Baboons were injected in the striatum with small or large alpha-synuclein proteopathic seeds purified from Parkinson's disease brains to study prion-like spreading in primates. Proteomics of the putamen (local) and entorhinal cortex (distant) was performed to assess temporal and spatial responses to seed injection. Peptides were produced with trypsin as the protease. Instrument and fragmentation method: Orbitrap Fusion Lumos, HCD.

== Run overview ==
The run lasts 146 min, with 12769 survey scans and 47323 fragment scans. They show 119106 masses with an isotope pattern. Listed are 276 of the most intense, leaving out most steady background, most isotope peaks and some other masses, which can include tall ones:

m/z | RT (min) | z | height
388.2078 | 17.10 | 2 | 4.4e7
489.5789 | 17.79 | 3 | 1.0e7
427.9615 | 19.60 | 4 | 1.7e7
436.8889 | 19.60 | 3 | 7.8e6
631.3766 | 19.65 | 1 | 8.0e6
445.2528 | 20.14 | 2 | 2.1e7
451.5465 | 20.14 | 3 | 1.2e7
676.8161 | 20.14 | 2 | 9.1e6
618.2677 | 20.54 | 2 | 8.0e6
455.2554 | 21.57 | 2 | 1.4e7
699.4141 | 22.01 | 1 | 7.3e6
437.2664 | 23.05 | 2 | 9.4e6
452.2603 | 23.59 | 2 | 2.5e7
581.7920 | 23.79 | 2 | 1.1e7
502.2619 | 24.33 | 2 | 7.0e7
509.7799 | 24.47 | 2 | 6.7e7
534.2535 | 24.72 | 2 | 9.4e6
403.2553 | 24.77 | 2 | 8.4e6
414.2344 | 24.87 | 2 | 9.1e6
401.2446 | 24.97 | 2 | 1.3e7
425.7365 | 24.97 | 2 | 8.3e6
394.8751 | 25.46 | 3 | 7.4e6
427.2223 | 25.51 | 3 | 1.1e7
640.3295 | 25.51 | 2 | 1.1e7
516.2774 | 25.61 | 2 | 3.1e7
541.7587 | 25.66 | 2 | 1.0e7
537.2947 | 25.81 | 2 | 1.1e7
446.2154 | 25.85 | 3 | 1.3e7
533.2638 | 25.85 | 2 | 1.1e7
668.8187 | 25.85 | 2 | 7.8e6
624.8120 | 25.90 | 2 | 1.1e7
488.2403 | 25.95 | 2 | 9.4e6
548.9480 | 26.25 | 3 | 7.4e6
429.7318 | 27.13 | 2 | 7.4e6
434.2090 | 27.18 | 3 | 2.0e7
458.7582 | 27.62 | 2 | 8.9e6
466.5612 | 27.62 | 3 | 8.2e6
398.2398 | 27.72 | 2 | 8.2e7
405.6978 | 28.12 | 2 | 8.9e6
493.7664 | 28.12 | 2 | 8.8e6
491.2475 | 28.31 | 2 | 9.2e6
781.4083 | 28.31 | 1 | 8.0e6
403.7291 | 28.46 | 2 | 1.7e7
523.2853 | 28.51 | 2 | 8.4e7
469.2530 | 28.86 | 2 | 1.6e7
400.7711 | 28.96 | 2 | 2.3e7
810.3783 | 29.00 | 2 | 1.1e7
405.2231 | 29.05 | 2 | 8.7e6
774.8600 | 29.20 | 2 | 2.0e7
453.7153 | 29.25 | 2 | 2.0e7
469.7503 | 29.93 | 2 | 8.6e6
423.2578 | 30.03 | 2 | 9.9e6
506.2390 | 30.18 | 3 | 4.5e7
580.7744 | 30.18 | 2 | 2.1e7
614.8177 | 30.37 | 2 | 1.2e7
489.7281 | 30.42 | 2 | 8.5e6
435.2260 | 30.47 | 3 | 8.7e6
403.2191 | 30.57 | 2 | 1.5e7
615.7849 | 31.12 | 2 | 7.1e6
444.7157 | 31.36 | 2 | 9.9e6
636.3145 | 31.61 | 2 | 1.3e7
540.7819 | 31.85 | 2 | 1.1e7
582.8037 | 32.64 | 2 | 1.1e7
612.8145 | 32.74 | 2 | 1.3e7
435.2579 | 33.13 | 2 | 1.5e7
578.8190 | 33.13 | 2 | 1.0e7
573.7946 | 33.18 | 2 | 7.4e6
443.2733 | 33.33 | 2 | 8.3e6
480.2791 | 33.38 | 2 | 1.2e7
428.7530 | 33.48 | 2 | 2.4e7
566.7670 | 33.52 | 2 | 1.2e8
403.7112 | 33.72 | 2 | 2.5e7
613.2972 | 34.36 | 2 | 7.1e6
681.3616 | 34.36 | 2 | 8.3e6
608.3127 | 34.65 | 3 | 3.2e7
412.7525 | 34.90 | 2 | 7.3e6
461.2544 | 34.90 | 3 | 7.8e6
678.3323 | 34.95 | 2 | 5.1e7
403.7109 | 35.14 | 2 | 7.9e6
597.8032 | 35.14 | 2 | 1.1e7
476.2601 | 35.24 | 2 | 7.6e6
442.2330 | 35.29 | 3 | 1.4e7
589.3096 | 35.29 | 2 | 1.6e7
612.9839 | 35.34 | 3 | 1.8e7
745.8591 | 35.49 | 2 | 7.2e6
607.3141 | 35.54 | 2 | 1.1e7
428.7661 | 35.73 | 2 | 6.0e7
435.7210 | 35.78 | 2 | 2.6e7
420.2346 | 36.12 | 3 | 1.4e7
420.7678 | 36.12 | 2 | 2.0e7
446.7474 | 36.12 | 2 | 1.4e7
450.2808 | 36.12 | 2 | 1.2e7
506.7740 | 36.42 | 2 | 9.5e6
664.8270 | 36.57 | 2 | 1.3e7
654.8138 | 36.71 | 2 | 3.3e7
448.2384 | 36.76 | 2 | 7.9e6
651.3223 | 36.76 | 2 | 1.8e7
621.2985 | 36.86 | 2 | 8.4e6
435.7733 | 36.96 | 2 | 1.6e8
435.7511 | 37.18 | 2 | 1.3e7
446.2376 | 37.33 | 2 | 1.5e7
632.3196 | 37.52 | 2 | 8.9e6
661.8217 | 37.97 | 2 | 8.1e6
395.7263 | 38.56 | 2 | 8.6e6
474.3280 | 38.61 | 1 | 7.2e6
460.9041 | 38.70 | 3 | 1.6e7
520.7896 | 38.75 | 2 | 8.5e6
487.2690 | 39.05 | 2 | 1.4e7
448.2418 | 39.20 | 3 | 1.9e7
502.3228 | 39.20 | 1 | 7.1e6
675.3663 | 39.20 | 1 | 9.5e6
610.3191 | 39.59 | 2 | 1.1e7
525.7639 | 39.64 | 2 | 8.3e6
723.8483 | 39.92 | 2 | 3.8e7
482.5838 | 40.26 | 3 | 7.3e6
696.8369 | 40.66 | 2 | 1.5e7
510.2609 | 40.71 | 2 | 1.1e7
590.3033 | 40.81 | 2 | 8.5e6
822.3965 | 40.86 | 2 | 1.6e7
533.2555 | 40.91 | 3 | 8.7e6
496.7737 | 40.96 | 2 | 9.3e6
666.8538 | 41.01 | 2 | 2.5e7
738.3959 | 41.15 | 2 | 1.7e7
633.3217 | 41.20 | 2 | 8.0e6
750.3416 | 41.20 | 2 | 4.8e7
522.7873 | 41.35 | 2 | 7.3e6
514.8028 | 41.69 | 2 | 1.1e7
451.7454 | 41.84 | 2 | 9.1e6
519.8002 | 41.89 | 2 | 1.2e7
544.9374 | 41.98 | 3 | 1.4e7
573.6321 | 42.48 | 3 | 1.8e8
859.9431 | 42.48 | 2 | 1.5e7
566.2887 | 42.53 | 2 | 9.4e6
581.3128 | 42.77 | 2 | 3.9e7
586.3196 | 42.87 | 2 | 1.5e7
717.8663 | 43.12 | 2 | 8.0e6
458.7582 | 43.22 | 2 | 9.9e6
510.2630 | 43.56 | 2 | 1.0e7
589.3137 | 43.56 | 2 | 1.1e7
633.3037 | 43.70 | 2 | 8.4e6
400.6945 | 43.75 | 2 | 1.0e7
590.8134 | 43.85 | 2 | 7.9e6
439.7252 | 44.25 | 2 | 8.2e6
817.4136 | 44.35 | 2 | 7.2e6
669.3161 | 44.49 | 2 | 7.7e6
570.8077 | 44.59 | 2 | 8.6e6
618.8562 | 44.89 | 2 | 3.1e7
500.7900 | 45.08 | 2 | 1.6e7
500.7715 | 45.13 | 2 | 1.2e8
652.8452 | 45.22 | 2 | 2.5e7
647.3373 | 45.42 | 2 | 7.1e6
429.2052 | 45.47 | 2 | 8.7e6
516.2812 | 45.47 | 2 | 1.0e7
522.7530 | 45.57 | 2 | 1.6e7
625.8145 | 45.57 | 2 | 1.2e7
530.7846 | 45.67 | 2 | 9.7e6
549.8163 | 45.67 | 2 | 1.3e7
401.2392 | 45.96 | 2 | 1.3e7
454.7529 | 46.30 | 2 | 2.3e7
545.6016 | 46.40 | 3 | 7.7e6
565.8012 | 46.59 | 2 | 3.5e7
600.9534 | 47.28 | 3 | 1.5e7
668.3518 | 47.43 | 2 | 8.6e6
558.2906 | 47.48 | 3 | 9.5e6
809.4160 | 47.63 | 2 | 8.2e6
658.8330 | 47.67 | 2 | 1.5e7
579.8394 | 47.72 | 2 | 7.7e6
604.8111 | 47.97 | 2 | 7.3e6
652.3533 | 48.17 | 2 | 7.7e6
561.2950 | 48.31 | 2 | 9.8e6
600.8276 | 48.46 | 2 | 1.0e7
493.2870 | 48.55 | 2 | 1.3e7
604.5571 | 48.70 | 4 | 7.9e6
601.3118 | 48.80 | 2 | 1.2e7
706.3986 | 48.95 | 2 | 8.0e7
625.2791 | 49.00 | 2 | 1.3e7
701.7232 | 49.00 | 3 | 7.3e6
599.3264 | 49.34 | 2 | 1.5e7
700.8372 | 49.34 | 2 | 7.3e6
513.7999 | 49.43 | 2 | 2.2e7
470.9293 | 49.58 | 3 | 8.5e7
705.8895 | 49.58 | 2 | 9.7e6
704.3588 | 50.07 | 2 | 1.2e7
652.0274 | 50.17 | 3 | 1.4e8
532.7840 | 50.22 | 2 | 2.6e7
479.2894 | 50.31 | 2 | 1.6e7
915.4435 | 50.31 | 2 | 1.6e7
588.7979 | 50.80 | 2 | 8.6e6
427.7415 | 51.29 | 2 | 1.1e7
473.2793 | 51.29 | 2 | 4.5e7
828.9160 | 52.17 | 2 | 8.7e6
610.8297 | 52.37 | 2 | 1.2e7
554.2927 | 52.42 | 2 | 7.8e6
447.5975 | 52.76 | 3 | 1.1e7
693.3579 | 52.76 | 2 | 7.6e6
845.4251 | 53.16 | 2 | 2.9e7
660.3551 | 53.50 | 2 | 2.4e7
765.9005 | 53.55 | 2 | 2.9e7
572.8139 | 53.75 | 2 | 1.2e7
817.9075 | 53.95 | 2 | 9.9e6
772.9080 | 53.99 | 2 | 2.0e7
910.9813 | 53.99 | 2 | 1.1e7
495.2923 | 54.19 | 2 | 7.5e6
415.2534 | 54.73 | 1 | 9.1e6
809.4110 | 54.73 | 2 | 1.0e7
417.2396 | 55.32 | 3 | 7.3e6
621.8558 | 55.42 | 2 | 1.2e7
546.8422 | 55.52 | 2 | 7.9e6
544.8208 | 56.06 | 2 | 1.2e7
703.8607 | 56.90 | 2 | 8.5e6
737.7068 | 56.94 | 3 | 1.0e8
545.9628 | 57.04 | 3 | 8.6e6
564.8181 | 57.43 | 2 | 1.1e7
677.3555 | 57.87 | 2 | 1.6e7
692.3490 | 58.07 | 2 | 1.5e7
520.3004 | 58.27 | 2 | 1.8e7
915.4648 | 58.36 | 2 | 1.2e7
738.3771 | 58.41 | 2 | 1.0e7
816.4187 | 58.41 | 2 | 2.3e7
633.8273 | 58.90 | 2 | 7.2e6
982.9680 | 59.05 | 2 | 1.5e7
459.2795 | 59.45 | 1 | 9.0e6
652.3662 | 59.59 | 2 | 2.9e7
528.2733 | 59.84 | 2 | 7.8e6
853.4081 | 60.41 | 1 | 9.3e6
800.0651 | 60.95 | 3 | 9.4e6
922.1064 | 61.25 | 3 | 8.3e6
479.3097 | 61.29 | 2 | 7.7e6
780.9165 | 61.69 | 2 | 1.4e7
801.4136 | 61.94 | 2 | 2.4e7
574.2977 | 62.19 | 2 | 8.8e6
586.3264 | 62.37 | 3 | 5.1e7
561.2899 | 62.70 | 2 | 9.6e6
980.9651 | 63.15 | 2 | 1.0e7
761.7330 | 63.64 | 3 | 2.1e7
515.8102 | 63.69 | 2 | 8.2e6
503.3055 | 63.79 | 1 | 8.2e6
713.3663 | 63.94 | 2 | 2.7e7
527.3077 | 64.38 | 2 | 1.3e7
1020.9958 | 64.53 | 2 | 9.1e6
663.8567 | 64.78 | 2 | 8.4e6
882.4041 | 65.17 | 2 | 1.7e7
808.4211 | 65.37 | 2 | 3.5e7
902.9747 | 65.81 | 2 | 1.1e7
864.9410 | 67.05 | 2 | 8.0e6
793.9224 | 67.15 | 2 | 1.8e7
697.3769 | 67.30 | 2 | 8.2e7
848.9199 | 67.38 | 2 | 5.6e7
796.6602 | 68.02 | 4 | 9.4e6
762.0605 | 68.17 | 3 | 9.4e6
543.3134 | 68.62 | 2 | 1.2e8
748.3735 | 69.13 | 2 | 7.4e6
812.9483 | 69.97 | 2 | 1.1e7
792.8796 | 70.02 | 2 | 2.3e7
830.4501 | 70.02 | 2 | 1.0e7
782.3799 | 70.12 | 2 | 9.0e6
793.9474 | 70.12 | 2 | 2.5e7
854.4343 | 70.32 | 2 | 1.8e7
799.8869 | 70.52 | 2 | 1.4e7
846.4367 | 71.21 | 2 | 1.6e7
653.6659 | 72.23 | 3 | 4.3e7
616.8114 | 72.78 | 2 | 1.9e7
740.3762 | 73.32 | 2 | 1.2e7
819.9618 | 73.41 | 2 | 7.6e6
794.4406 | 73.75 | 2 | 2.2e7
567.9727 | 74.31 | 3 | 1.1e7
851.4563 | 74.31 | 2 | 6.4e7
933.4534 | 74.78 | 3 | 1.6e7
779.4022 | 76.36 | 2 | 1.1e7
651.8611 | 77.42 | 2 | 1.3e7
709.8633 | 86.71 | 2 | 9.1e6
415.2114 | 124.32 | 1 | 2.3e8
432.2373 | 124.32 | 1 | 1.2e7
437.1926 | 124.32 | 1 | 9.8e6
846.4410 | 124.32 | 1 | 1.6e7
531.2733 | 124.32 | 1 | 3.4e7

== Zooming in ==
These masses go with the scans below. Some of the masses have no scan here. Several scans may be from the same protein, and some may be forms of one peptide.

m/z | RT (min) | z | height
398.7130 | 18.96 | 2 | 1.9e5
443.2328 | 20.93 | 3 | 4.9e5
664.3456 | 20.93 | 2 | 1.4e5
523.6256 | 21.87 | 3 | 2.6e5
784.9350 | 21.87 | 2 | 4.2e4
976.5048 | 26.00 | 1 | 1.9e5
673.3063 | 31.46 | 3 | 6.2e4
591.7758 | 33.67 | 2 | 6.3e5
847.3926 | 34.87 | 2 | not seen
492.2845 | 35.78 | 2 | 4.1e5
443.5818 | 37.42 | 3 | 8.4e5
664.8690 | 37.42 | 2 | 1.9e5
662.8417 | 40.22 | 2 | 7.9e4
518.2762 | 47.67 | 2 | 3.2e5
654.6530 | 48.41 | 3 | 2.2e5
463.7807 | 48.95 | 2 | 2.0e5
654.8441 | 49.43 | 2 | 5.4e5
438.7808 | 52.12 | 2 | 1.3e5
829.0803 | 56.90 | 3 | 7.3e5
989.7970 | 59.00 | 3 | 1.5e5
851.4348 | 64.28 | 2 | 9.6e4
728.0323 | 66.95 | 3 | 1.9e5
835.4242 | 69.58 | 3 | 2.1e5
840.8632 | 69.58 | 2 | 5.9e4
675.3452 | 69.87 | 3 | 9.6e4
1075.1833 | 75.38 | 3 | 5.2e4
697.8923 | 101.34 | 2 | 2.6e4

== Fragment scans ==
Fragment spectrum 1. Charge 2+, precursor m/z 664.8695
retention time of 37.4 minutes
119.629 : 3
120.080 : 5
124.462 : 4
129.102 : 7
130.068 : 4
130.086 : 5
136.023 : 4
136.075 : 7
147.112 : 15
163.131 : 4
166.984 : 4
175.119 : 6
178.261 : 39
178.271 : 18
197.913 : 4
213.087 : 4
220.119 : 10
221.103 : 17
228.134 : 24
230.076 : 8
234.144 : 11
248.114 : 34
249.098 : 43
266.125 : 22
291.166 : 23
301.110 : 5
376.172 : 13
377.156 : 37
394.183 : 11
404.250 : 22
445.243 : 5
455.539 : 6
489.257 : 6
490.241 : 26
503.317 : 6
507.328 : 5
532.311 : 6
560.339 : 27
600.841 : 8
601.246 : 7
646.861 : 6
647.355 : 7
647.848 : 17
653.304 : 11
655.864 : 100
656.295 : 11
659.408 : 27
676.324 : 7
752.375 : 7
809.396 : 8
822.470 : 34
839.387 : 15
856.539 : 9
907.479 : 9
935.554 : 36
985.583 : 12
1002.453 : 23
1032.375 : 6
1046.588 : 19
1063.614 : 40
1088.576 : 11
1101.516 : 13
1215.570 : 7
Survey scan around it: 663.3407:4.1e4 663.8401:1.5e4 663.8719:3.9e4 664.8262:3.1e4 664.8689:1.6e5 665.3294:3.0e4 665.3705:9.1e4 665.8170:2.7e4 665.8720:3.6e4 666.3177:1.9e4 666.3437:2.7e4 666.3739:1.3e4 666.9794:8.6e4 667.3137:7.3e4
Top hit: QHQLYVGVLGSK (0.99)
Assignments: 129.102 is y1-H2O, 130.086 is y1-NH3, 136.075 is immonium Y, 147.112 is y1, 234.144 is y2, 248.114 is b2-H2O, 249.098 is b2-NH3, 266.125 is b2, 291.166 is y3, 376.172 is b3-H2O, 377.156 is b3-NH3, 394.183 is b3, 404.250 is y4, 489.257 is b4-H2O, 490.241 is b4-NH3, 503.317 is y5, 532.311 is y10++, 560.339 is y6, 600.841 is y11++, 653.304 is b5-NH3, 655.864 is prec-H2O++, 659.408 is y7, 752.375 is b6-NH3, 809.396 is b7-NH3, 822.470 is y8, 907.479 is b8-H2O, 935.554 is y9, 1046.588 is y10-NH3, 1063.614 is y10

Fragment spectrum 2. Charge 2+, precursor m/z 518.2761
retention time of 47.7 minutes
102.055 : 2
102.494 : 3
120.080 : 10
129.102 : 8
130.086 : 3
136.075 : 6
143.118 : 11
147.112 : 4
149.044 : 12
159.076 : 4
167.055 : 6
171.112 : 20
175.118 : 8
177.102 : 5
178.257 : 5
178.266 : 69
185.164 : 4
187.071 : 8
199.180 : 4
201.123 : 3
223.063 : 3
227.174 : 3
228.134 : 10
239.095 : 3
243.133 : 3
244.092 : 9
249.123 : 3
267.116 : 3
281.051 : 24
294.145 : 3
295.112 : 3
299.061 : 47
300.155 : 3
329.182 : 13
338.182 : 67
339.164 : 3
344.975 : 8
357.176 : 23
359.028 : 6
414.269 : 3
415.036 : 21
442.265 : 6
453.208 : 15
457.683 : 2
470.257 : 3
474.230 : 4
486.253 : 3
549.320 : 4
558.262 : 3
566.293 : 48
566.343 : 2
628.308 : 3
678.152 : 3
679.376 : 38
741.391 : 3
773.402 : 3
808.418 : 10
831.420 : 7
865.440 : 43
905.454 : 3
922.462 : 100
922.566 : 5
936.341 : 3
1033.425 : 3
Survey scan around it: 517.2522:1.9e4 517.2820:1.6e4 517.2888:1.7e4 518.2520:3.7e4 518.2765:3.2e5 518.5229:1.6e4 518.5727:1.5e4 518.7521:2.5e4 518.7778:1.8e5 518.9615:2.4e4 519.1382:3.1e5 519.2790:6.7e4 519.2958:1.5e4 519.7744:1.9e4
Top hit: LGGEILDYR (0.99)
Assignments: 102.055 is immonium E, 136.075 is immonium Y, 143.118 is a2, 159.076 is int. GE-CO, 171.112 is b2, 175.118 is y1, 187.071 is int. GE, 199.180 is int. IL-CO, 227.174 is int. IL, 228.134 is b3, 243.133 is int. EI, 244.092 is int. GGE, 300.155 is int. GEI, 329.182 is a4, 338.182 is y2, 339.164 is b4-H2O, 357.176 is b4, 442.265 is a5, 453.208 is y3, 470.257 is b5, 566.293 is y4, 679.376 is y5, 808.418 is y6, 865.440 is y7, 922.462 is y8

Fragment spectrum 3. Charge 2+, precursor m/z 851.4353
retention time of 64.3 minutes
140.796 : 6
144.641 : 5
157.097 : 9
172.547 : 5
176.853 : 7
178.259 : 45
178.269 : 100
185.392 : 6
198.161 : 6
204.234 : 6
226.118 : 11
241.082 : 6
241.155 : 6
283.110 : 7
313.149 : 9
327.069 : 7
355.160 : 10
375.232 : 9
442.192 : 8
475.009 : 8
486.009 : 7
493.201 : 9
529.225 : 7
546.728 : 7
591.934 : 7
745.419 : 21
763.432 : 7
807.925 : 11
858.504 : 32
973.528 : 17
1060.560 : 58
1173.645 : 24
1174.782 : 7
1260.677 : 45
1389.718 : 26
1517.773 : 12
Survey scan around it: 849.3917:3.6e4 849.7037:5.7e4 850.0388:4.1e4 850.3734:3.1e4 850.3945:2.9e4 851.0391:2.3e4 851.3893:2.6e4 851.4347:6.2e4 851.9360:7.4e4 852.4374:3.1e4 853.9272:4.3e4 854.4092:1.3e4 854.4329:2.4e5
Top hit: SPQESLSDLGAIESLR (0.99)
Assignments: 157.097 is a2, 226.118 is int. PQ, 313.149 is b3, 355.160 is int. PQE, 375.232 is y3, 442.192 is b4, 529.225 is b5, 745.419 is y7, 807.925 is y15++, 858.504 is y8, 973.528 is y9, 1060.560 is y10, 1173.645 is y11, 1260.677 is y12, 1389.718 is y13, 1517.773 is y14

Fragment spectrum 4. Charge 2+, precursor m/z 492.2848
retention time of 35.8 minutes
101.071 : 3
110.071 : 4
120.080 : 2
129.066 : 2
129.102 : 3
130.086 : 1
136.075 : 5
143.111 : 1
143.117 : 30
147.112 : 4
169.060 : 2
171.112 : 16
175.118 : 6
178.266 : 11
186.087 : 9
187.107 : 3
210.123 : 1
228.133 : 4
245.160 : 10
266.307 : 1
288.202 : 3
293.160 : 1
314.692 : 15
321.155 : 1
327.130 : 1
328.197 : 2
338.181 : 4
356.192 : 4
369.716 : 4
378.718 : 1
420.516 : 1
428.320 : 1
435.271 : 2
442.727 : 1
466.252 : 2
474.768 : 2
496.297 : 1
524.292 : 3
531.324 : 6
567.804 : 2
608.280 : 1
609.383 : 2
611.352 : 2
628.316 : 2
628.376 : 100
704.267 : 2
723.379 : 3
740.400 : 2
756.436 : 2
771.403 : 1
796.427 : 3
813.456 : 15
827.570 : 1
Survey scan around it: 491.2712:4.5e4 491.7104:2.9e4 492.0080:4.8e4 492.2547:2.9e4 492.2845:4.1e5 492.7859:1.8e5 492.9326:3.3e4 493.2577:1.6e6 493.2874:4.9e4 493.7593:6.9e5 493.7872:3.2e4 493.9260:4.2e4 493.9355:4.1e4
Top hit: GLGQPGSVLR (0.99)
Assignments: 101.071 is immonium Q, 143.117 is a2, 171.112 is b2, 175.118 is y1, 186.087 is int. GQ, 187.107 is int. SV, 210.123 is b3-H2O, 228.133 is b3, 288.202 is y2, 314.692 is y6++, 328.197 is a4, 338.181 is b4-H2O, 356.192 is b4, 369.716 is y7-H2O++, 378.718 is y7++, 531.324 is y5, 611.352 is y6-NH3, 628.376 is y6, 756.436 is y7, 796.427 is y8-NH3, 813.456 is y8

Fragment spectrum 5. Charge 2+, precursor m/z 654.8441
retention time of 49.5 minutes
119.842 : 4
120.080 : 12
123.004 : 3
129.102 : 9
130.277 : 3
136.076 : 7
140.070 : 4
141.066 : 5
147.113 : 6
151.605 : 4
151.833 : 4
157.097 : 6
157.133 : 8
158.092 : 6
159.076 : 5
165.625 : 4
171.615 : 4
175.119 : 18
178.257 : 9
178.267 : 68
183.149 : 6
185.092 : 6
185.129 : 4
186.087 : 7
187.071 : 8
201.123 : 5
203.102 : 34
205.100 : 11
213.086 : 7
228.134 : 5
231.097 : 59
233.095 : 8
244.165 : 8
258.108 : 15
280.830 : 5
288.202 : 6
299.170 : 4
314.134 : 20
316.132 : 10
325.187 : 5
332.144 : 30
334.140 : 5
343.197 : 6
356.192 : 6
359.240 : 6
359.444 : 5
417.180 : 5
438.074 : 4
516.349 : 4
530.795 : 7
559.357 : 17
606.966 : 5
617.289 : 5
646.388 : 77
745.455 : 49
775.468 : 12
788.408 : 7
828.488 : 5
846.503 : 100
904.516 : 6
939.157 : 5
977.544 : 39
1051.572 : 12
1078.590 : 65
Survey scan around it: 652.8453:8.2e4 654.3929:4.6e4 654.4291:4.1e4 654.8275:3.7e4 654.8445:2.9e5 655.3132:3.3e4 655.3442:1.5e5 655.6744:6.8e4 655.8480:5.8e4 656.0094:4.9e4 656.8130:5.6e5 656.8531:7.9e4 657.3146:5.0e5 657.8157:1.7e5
Top hit: TETMTVSSLAIR (0.99)
Assignments: 157.133 is int. LA-CO, 158.092 is y1-NH3, 175.119 is y1, 185.129 is int. LA, 201.123 is int. TV, 203.102 is a2, 205.100 is int. TM-CO, 213.086 is b2-H2O, 231.097 is b2, 233.095 is int. TM, 288.202 is y2, 314.134 is b3-H2O, 316.132 is int. TMT-H2O, 332.144 is b3, 334.140 is int. TMT, 359.240 is y3, 530.795 is y10-H2O++, 559.357 is y5, 646.388 is y6, 745.455 is y7, 828.488 is y8-H2O, 846.503 is y8, 977.544 is y9, 1078.590 is y10

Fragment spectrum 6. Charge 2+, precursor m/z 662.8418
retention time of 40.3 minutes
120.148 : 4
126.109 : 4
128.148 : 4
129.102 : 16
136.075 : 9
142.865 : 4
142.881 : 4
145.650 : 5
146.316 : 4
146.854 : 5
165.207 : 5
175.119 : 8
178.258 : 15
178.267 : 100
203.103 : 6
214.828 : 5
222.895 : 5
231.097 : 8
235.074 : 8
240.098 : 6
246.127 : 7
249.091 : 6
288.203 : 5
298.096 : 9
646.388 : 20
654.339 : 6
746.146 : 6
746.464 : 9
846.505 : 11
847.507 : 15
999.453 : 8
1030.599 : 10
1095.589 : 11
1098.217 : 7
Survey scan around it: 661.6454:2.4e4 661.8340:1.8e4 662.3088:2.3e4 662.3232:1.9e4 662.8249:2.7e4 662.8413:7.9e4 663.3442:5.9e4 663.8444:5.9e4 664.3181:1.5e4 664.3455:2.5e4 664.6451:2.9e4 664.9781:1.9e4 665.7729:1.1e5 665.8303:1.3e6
Relative to scan 5, the neutral mass is about 16.00 Da heavier. Shared peaks include that scan's b2, y1, y2, y6 and y8.
Top hit: TETM[Oxidation]TVSSLAIR (0.90)
Assignments: 175.119 is y1, 203.103 is a2, 231.097 is b2, 288.203 is y2, 646.388 is y6, 846.505 is y8

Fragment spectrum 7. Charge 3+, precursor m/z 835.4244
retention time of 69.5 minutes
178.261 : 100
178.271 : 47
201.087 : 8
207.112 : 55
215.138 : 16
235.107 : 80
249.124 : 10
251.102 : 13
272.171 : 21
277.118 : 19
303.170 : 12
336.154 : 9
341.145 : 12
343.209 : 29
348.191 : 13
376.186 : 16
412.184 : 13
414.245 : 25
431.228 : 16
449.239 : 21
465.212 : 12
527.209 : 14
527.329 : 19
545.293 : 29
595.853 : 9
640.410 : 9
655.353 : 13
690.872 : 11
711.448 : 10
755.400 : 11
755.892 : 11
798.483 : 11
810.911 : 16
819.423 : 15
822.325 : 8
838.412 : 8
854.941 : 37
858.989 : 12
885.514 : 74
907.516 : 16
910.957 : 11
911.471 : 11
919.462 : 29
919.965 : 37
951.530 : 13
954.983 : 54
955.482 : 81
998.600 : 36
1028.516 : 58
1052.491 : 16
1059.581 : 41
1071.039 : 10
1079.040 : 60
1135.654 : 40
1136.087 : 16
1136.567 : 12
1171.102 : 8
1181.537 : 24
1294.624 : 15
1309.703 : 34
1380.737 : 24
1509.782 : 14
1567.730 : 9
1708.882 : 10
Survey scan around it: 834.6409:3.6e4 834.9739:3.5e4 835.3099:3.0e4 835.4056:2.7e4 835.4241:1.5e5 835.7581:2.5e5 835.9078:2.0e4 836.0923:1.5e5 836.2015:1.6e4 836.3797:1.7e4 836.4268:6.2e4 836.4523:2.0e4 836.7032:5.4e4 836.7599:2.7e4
Top hit: YALTFAEAQEAC[Propionamide]HLSSAIIAAPR (0.90)
Assignments: 201.087 is int. AE, 207.112 is a2, 215.138 is int. LT, 235.107 is b2, 249.124 is int. TF, 272.171 is y2, 343.209 is y3, 348.191 is b3, 414.245 is y4, 431.228 is b4-H2O, 449.239 is b4, 527.329 is y5, 640.410 is y6, 655.353 is y12++, 690.872 is y13++, 711.448 is y7, 755.400 is y14++, 798.483 is y8, 810.911 is y15-NH3++, 819.423 is y15++, 854.941 is y16++, 885.514 is y9, 910.957 is y17-NH3++, 919.462 is y17++, 919.965 is y17++ M+1, 954.983 is y18++, 955.482 is y18++ M+1, 998.600 is y10, 1028.516 is y19++, 1079.040 is y20++, 1135.654 is y11, 1171.102 is y22++, 1309.703 is y12, 1380.737 is y13, 1509.782 is y14, 1708.882 is y16

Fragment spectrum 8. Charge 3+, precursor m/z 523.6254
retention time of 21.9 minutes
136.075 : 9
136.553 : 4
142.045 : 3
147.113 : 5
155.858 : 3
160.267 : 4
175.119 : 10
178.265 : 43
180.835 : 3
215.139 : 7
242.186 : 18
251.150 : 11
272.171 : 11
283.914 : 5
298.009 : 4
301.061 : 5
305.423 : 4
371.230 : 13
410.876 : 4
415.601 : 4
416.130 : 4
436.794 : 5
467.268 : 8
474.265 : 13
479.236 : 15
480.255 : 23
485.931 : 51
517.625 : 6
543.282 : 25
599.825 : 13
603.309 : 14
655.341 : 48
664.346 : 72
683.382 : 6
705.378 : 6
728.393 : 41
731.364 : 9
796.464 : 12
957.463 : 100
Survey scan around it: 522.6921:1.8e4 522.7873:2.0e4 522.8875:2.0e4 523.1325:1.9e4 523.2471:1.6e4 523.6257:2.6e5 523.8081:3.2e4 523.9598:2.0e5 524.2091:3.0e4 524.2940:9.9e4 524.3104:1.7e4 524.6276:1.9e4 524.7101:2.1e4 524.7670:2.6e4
Top hit: IKELKPEQETTPR (0.99)
Assignments: 175.119 is y1, 242.186 is b2, 272.171 is y2, 371.230 is b3, 474.265 is y4, 479.236 is y8++, 485.931 is y12+++, 517.625 is prec-H2O+++, 543.282 is y9++, 599.825 is y10++, 603.309 is y5, 655.341 is y11-H2O++, 664.346 is y11++, 728.393 is y12++, 731.364 is y6, 957.463 is y8

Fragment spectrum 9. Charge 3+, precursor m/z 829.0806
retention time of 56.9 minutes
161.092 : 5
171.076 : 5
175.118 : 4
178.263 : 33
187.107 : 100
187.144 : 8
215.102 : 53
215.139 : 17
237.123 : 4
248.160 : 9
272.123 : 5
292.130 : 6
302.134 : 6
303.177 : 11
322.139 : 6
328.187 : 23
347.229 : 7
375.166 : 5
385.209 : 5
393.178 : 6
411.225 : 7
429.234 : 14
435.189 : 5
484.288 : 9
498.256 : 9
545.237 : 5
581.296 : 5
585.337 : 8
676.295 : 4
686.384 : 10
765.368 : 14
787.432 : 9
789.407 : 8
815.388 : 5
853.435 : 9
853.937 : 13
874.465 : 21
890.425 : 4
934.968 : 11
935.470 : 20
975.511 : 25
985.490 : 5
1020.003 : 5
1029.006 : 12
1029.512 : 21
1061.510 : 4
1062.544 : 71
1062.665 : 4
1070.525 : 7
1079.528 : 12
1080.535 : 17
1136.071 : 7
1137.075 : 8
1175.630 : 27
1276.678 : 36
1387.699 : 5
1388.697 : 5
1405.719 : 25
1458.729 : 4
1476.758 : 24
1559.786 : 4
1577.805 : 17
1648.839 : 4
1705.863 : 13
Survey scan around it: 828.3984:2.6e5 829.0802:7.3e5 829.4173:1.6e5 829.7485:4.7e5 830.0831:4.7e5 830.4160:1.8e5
Top hit: DVLTSTYGATAETLSTSTTTHVTK (0.99)
Assignments: 187.107 is a2, 187.144 is int. LT-CO, 215.102 is b2, 215.139 is int. LT, 248.160 is y2, 292.130 is int. YGA, 302.134 is int. TAE, 322.139 is int. TYG, 328.187 is b3, 347.229 is y3, 393.178 is int. TYGA, 411.225 is b4-H2O, 429.234 is b4, 484.288 is y4, 498.256 is b5-H2O, 585.337 is y5, 686.384 is y6, 787.432 is y7, 789.407 is y15++, 853.435 is y17++, 853.937 is y17++ M+1, 874.465 is y8, 890.425 is b9-H2O, 934.968 is y18++, 935.470 is y18++ M+1, 975.511 is y9, 985.490 is y19++, 1020.003 is y20-H2O++, 1029.006 is y20++, 1029.512 is y20++ M+1, 1062.544 is y10, 1070.525 is y21-H2O++, 1079.528 is y21++, 1136.071 is y22++, 1175.630 is y11, 1276.678 is y12, 1387.699 is y13-H2O, 1388.697 is y13-NH3, 1405.719 is y13, 1476.758 is y14, 1559.786 is y15-H2O, 1577.805 is y15, 1648.839 is y16, 1705.863 is y17

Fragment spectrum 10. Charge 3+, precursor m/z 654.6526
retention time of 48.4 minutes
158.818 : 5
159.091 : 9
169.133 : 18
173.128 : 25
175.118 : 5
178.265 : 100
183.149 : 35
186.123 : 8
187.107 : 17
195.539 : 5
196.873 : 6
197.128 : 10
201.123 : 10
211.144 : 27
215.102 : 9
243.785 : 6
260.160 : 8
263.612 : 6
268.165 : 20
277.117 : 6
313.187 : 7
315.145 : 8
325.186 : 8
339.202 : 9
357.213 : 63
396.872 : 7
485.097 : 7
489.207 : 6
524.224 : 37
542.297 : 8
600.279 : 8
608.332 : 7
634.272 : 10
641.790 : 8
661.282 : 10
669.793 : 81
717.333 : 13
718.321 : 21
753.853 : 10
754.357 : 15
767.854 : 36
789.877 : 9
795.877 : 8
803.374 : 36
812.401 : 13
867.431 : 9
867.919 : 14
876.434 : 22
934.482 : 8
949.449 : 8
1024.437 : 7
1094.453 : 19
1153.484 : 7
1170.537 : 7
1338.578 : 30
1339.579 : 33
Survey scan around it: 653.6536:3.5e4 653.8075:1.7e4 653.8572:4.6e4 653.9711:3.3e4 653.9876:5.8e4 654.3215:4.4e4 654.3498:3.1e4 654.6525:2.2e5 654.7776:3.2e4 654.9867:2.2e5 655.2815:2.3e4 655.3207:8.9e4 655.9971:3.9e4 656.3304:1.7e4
Top hit: WQNVHFHC[Propionamide]SGAPVAPLQ (0.70)
Assignments: 159.091 is immonium W, 260.160 is y2, 268.165 is int. APV, 315.145 is b2, 325.186 is int. GAPV, 339.202 is y3-H2O, 357.213 is y3, 634.272 is b10++, 661.282 is b11-NH3++, 669.793 is b11++, 718.321 is b12++, 767.854 is b13++, 803.374 is b14++, 949.449 is b7, 1338.578 is b11, 1339.579 is b11 M+1

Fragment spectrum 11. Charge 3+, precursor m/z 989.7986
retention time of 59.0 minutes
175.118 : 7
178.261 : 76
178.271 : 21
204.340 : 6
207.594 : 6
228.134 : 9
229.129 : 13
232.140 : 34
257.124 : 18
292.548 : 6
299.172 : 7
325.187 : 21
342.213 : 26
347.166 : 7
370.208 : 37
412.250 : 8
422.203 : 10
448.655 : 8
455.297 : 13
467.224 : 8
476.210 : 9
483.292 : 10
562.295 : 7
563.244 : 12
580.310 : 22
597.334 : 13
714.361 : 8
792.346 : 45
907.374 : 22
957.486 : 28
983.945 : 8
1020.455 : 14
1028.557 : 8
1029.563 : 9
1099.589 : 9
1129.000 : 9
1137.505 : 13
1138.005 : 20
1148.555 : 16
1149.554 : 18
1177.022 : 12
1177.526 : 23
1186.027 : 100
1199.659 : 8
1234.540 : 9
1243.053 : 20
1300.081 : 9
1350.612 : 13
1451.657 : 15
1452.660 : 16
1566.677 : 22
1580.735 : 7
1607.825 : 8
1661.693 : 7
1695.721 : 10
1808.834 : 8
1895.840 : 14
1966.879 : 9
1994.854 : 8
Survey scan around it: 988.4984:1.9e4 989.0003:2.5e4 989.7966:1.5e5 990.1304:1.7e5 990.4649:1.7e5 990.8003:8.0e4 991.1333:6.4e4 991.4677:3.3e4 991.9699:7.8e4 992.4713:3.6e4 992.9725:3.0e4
Top hit: LGAGALNPGSYASLEDTSDKLDGTASEDGR (0.99)
Assignments: 175.118 is y1, 228.134 is int. LN, 232.140 is y2, 257.124 is int. GAGA, 299.172 is b4, 325.187 is int. LNP, 342.213 is a5, 347.166 is y3, 370.208 is b5, 455.297 is a6, 476.210 is y4, 483.292 is b6, 563.244 is y5, 580.310 is b7-NH3, 597.334 is b7, 792.346 is y8, 907.374 is y9, 983.945 is y19++, 1020.455 is y10, 1129.000 is y22-NH3++, 1137.505 is y22++, 1138.005 is y22++ M+1, 1148.555 is y11, 1149.554 is y11 M+1, 1177.022 is y23-H2O++, 1177.526 is y23-NH3++, 1186.027 is y23++, 1234.540 is y24-NH3++, 1243.053 is y24++, 1350.612 is y13, 1451.657 is y14, 1452.660 is y14 M+1, 1566.677 is y15, 1695.721 is y16, 1895.840 is y18, 1966.879 is y19

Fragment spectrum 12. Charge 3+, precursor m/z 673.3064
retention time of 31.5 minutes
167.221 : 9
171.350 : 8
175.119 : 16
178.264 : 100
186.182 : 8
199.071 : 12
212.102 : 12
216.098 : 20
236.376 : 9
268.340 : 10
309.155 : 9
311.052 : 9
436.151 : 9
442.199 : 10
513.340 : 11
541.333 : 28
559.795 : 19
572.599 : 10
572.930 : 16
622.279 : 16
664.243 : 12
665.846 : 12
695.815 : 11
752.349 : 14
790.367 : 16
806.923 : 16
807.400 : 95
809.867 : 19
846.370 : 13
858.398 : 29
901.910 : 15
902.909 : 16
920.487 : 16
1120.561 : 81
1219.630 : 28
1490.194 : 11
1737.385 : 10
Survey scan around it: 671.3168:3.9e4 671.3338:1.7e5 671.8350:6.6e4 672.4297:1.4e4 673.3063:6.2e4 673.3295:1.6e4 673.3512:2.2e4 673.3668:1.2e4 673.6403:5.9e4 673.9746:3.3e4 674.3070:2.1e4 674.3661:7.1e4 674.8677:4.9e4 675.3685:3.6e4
Top hit: TNSPDLDTQSLSHSSGTDR (0.90)
Assignments: 175.119 is y1, 199.071 is b2-NH3, 216.098 is b2, 572.599 is y16+++, 572.930 is y16+++ M+1, 622.279 is y6, 695.815 is y13++, 752.349 is y14++, 809.867 is y15++, 846.370 is y8, 858.398 is y16++, 901.910 is y17++

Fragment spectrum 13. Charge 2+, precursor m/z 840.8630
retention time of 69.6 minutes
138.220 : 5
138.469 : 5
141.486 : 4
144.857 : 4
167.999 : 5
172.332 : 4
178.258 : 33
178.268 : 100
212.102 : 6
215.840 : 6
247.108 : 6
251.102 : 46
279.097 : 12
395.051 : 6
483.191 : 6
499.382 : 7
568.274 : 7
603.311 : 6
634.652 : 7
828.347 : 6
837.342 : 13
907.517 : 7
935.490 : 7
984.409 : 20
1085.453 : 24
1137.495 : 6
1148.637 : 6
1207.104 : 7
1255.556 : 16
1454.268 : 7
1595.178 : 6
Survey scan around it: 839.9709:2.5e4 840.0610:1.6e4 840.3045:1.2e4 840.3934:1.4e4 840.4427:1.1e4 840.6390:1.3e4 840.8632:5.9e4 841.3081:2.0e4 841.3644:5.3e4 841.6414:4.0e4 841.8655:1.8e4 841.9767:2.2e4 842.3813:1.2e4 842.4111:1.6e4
Top hit: unidentified

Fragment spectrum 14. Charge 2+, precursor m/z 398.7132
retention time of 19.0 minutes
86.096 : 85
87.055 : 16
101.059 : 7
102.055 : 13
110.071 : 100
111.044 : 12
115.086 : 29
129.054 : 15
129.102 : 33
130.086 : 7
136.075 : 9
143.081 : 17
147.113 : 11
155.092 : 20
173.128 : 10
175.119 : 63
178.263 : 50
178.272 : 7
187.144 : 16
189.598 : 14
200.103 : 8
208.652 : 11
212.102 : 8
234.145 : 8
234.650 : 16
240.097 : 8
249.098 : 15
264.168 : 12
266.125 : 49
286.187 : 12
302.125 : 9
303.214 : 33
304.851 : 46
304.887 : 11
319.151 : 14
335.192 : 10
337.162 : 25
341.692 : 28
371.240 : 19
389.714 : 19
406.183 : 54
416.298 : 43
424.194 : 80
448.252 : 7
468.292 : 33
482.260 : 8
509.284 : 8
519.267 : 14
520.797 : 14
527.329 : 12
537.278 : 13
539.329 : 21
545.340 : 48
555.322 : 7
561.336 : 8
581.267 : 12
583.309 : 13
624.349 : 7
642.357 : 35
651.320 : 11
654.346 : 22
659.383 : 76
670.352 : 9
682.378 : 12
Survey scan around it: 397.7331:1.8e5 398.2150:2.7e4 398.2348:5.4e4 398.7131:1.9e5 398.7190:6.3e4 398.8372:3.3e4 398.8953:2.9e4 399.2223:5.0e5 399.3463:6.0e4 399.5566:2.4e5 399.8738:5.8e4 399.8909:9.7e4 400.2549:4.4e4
Top hit: AAATFTSK (0.90)
Assignments: 115.086 is a2, 129.102 is y1-H2O, 130.086 is y1-NH3, 143.081 is b2, 147.113 is y1, 234.145 is y2, 335.192 is y3, 482.260 is y4, 583.309 is y5, 654.346 is y6
Likely co-fragmented peptide: HQASINELKR/3 at m/z 399.22, with 175.119 is y1, 266.125 is b2, 303.214 is y2, 337.162 is b3, 416.298 is y3, 424.194 is b4, 537.278 is b5, 545.340 is y4, 651.320 is b6, 659.383 is y5

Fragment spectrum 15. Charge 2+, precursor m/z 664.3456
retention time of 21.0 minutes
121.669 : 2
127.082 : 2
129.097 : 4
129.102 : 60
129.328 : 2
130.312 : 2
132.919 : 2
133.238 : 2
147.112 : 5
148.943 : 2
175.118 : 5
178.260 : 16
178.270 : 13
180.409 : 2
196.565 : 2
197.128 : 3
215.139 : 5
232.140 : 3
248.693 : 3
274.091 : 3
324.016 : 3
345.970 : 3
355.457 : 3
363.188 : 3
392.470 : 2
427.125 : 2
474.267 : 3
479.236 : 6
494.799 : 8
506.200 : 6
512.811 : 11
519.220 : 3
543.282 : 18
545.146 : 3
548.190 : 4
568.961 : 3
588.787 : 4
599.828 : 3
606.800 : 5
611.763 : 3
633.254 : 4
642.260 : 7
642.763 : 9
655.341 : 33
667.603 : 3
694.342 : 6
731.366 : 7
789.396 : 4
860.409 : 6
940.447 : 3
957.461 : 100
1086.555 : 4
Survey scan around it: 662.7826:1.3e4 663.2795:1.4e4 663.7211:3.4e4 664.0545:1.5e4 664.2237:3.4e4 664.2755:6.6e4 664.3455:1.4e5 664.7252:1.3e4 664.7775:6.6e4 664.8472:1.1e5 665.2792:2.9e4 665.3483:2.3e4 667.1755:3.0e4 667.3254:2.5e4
Relative to scan 8, this peptide measures about 241.18 Da lighter. The peaks in common include scan 8's y1, y4, y6, y8, y8++, y9++ and y10++.
Top hit: ELKPEQETTPR (0.99)
Assignments: 175.118 is y1, 215.139 is a2, 474.267 is y4, 479.236 is y8++, 543.282 is y9++, 599.828 is y10++, 655.341 is prec-H2O++, 731.366 is y6, 860.409 is y7, 957.461 is y8

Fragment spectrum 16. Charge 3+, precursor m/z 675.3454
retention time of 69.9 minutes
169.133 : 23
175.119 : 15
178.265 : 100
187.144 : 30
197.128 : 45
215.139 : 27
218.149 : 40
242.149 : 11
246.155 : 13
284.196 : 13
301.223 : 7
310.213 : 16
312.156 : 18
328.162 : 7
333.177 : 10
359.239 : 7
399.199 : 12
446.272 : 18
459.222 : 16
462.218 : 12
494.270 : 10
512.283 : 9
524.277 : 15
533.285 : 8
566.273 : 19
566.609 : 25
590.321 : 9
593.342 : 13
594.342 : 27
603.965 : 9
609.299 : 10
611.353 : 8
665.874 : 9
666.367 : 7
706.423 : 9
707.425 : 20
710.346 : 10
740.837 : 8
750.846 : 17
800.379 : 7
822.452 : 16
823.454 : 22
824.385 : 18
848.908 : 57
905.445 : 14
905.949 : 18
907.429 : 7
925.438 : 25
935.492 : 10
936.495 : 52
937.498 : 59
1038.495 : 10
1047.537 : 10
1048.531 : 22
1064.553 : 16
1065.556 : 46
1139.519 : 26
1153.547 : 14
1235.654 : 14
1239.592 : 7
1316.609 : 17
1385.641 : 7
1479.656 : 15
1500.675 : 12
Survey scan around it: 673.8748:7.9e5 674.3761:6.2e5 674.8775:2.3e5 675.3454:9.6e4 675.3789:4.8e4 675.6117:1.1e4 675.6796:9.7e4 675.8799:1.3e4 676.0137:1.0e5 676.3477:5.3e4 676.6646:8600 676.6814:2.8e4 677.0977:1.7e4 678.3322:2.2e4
Top hit: no confident match
A peptide near this m/z would explain some peaks: GAQAAIVVYDITNTDTFAR/3 at m/z 676.01, with 175.119 is y1, 246.155 is y2, 328.162 is b4, 399.199 is b5, 494.270 is y4, 512.283 is b6, 609.299 is y5, 611.353 is b7, 710.346 is y6, 824.385 is y7, 925.438 is y8, 1153.547 is y10, 1316.609 is y11

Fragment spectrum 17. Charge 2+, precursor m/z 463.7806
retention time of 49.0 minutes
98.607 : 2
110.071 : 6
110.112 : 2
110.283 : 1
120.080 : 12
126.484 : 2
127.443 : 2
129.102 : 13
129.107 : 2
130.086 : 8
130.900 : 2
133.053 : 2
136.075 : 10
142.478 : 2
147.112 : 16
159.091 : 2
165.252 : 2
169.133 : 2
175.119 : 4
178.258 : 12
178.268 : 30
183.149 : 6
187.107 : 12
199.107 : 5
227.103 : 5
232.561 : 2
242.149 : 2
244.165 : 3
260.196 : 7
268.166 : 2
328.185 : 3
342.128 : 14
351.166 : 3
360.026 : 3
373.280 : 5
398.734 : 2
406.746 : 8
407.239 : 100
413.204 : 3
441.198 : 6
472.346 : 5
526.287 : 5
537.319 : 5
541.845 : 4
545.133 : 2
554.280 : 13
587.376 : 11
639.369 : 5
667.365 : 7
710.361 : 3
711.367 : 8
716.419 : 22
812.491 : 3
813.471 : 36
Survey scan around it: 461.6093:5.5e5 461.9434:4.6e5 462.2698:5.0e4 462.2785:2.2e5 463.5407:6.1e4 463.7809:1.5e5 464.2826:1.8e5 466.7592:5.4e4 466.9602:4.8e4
Top hit: LPEDVLLK (0.99)
Assignments: 129.102 is y1-H2O, 130.086 is y1-NH3, 147.112 is y1, 183.149 is a2, 199.107 is int. PE-CO, 227.103 is int. PE, 260.196 is y2, 328.185 is int. DVL, 342.128 is int. PED, 373.280 is y3, 407.239 is y7++, 441.198 is int. PEDV, 472.346 is y4, 526.287 is a5, 554.280 is b5, 587.376 is y5, 639.369 is a6, 667.365 is b6, 716.419 is y6, 813.471 is y7

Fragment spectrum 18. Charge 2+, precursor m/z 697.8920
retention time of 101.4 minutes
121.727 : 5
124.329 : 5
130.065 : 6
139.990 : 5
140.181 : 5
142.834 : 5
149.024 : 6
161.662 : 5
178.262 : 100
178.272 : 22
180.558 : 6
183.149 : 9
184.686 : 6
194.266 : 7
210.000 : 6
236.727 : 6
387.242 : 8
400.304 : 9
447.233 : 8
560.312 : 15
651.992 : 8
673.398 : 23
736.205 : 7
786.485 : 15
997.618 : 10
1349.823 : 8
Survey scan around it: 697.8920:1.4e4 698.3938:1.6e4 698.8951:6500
Top hit: [Gln->pyro-Glu]-QWTPLIILANSR (0.90)
Assignments: 447.233 is y4, 560.312 is y5, 673.398 is y6, 786.485 is y7

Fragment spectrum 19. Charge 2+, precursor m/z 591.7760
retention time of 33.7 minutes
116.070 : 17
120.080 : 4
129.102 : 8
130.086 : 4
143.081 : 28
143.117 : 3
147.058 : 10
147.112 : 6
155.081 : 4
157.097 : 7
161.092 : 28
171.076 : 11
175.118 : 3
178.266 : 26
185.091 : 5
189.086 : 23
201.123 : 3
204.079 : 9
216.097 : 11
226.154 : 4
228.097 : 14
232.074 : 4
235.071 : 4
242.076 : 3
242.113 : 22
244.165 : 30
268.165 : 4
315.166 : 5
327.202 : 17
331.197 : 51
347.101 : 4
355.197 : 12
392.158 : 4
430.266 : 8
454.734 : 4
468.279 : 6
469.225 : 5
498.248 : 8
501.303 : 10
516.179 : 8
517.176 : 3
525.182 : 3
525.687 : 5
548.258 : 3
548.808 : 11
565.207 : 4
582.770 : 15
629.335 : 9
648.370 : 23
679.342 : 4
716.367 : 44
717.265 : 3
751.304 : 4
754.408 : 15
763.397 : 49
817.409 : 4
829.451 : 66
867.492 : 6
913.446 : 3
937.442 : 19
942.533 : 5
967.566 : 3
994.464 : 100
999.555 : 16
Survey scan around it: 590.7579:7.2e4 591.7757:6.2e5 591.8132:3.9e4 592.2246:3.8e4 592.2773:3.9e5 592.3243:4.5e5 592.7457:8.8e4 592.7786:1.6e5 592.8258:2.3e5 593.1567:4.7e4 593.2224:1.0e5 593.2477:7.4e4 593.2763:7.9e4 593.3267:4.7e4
Top hit: STGC[Propionamide]DFAVSPK (0.90)
Assignments: 120.080 is immonium F, 129.102 is y1-H2O, 130.086 is y1-NH3, 147.112 is y1, 157.097 is int. SP-CO, 161.092 is a2, 171.076 is b2-H2O, 185.091 is int. SP, 189.086 is b2, 204.079 is int. GC[Propionamide]-CO, 226.154 is y2-H2O, 228.097 is b3-H2O, 232.074 is int. GC[Propionamide], 244.165 is y2, 331.197 is y3, 347.101 is int. GC[Propionamide]D, 355.197 is int. AVSP, 430.266 is y4, 469.225 is y8++, 501.303 is y5, 548.258 is y10++, 582.770 is prec-H2O++, 648.370 is y6, 763.397 is y7, 937.442 is y8, 994.464 is y9

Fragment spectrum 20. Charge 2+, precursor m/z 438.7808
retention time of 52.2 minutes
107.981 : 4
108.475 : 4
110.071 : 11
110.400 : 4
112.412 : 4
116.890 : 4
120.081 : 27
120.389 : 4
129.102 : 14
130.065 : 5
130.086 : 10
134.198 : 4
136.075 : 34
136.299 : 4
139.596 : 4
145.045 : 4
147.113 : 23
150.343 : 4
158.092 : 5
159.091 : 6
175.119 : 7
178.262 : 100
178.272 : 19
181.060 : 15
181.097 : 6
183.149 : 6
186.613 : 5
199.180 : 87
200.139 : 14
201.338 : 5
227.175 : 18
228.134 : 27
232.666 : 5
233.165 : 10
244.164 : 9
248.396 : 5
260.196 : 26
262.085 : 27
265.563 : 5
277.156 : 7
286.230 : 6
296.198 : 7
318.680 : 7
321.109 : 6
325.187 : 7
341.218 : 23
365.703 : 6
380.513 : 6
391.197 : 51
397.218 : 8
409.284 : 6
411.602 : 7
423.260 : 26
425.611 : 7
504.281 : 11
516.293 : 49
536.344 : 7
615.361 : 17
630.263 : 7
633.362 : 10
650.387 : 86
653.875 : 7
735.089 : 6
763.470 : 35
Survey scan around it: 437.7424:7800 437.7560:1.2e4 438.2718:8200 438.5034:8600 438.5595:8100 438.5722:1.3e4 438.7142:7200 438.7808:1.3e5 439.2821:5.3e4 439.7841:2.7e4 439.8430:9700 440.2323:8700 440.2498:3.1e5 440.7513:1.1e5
Top hit: LLNLYIK (0.99)
Assignments: 129.102 is y1-H2O, 130.086 is y1-NH3, 136.075 is immonium Y, 147.113 is y1, 199.180 is a2, 227.175 is b2, 260.196 is y2, 341.218 is b3, 391.197 is int. NLY, 423.260 is y3, 504.281 is int. LNLY, 536.344 is y4, 633.362 is y5-NH3, 650.387 is y5, 763.470 is y6

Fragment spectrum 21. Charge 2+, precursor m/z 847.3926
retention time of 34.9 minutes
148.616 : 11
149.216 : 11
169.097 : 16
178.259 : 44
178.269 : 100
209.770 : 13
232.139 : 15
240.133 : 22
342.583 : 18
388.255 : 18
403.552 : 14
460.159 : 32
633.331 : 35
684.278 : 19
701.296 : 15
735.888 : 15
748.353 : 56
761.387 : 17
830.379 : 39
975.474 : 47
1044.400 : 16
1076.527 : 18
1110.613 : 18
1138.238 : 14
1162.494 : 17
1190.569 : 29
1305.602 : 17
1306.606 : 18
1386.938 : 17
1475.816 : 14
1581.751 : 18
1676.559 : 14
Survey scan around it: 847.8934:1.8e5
Top hit: VSAMDNTQVDGSASVGR (0.90)
Assignments: 169.097 is b2-H2O, 232.139 is y2, 240.133 is b3-H2O, 633.331 is y7, 748.353 is y8, 975.474 is y10, 1076.527 is y11, 1190.569 is y12, 1305.602 is y13, 1306.606 is y13 M+1

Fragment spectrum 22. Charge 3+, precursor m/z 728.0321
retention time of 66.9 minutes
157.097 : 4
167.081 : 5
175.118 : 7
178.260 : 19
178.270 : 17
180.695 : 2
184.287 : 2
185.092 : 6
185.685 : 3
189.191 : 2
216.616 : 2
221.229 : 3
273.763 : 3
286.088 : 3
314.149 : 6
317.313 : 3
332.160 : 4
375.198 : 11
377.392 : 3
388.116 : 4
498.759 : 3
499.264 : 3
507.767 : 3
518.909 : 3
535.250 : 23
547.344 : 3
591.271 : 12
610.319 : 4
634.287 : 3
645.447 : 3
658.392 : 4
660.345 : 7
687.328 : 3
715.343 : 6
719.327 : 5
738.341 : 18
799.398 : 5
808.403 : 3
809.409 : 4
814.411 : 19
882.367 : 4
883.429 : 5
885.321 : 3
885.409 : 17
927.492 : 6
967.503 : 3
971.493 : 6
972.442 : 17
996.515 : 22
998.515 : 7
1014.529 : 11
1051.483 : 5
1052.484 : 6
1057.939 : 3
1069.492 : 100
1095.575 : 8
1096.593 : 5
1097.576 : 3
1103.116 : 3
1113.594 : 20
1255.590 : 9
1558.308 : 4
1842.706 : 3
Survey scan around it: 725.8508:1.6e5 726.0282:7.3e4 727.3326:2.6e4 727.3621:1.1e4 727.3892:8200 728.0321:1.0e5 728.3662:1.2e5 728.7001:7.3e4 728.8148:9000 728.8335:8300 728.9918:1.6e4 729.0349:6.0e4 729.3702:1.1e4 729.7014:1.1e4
Top hit: KPVTD[Methyl]C[Carbamidomethyl]VISVPSFFTDAER (0.60) or K[Methyl]PVTDC[Carbamidomethyl]VISVPSFFTDAER (0.30)
These differ only in where the modification sits.
Assignments for the leading candidate: 157.097 is int. PS-CO, 167.081 is int. PS-H2O, 175.118 is y1, 185.092 is int. PS, 314.149 is int. PSF-H2O, 332.160 is int. PSF, 375.198 is y3, 498.759 is b9-H2O++, 499.264 is b9-H2O++ M+1, 507.767 is b9++, 535.250 is y9++, 591.271 is y5, 715.343 is b6, 738.341 is y6, 814.411 is b7, 885.409 is y7, 927.492 is b8, 972.442 is y8, 996.515 is b9-H2O, 1014.529 is b9, 1051.483 is y9-H2O, 1052.484 is y9-H2O M+1, 1069.492 is y9, 1095.575 is b10-H2O, 1113.594 is b10, 1255.590 is y11

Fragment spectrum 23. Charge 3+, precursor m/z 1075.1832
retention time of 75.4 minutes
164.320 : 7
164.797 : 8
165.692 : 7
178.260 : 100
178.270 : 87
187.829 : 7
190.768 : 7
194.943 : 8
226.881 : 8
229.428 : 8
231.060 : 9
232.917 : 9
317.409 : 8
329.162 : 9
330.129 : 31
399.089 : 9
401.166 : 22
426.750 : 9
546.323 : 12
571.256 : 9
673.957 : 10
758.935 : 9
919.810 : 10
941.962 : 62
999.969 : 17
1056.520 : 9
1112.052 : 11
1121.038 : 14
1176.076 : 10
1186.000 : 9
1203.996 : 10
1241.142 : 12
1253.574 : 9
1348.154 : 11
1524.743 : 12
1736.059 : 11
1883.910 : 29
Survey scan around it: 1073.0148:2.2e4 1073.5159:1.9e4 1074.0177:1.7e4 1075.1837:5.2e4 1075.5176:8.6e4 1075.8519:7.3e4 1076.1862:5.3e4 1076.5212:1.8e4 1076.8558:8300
Top hit: DDVAQTNLQQIDPNFGSKEDFDSLLQSAK (0.90)
Assignments: 231.060 is b2, 330.129 is b3, 401.166 is b4, 546.323 is y5, 941.962 is y17++, 1348.154 is y24++, 1524.743 is y14

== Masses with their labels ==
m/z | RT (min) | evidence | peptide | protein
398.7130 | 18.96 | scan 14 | AAATFTSK | UQCR10
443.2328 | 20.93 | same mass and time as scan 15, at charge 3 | ELKPEQETTPR | EPB41L1
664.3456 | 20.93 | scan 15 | ELKPEQETTPR | EPB41L1
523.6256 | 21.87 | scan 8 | IKELKPEQETTPR | EPB41L1
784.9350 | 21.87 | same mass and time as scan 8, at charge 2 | IKELKPEQETTPR | EPB41L1
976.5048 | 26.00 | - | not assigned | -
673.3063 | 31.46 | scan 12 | TNSPDLDTQSLSHSSGTDR | ABLIM2
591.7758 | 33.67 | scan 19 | STGC[Propionamide]DFAVSPK | Succinyl-CoA:3-ketoacid-coenzyme A transferase (A0A096MW68)
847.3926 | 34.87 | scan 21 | VSAMDNTQVDGSASVGR | EPB41L1
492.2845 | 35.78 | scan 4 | GLGQPGSVLR | RNH1
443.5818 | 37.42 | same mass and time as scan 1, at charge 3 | QHQLYVGVLGSK | Uncharacterized protein (A0A2I3LYP1)
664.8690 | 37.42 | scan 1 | QHQLYVGVLGSK | Uncharacterized protein (A0A2I3LYP1)
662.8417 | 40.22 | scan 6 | TETM[Oxidation]TVSSLAIR | EPB41L1
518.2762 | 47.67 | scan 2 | LGGEILDYR | ABLIM2
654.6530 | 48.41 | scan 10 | WQNVHFHC[Propionamide]SGAPVAPLQ (uncertain) | CAMK2B, if the peptide is right
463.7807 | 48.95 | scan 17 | LPEDVLLK | RABGGTA
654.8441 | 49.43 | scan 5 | TETMTVSSLAIR | EPB41L1
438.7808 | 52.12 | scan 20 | LLNLYIK | CLASP2
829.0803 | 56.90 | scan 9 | DVLTSTYGATAETLSTSTTTHVTK | EPB41L1
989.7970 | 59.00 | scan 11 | LGAGALNPGSYASLEDTSDKLDGTASEDGR | CLASP2
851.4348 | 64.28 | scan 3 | SPQESLSDLGAIESLR | VPS50
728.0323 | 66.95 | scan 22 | KPVTD[Methyl]C[Carbamidomethyl]VISVPSFFTDAER (site uncertain) | HSPH1
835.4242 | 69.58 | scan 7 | YALTFAEAQEAC[Propionamide]HLSSAIIAAPR | NCAN
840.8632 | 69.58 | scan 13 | not assigned | -
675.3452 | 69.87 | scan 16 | not assigned | -
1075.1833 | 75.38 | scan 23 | DDVAQTNLQQIDPNFGSKEDFDSLLQSAK | SLC3A2
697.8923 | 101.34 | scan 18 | [Gln->pyro-Glu]-QWTPLIILANSR | DGKE

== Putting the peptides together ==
- Scans 2 and 12: 2 peptides of Actin binding LIM protein family member 2 (ABLIM2, A0A2I3M5U4, Papio anubis). These scans cover residues 303-311 and 559-577 of its 740 residues.
- Scans 5, 6, 8, 9, 15 and 21: 5 peptides of Erythrocyte membrane protein band 4.1 like 1 (EPB41L1, A0A2I3M5V1, Papio anubis). These scans cover residues 479-491, 1376-1387, 1400-1416 and 1468-1491 of its 1559 residues.
- Scans 11 and 20: 2 peptides of CLIP-associating protein 1 (CLASP2, A0A2I3MS40, Papio anubis). These scans cover residues 629-658 and 1489-1495 of its 1514 residues.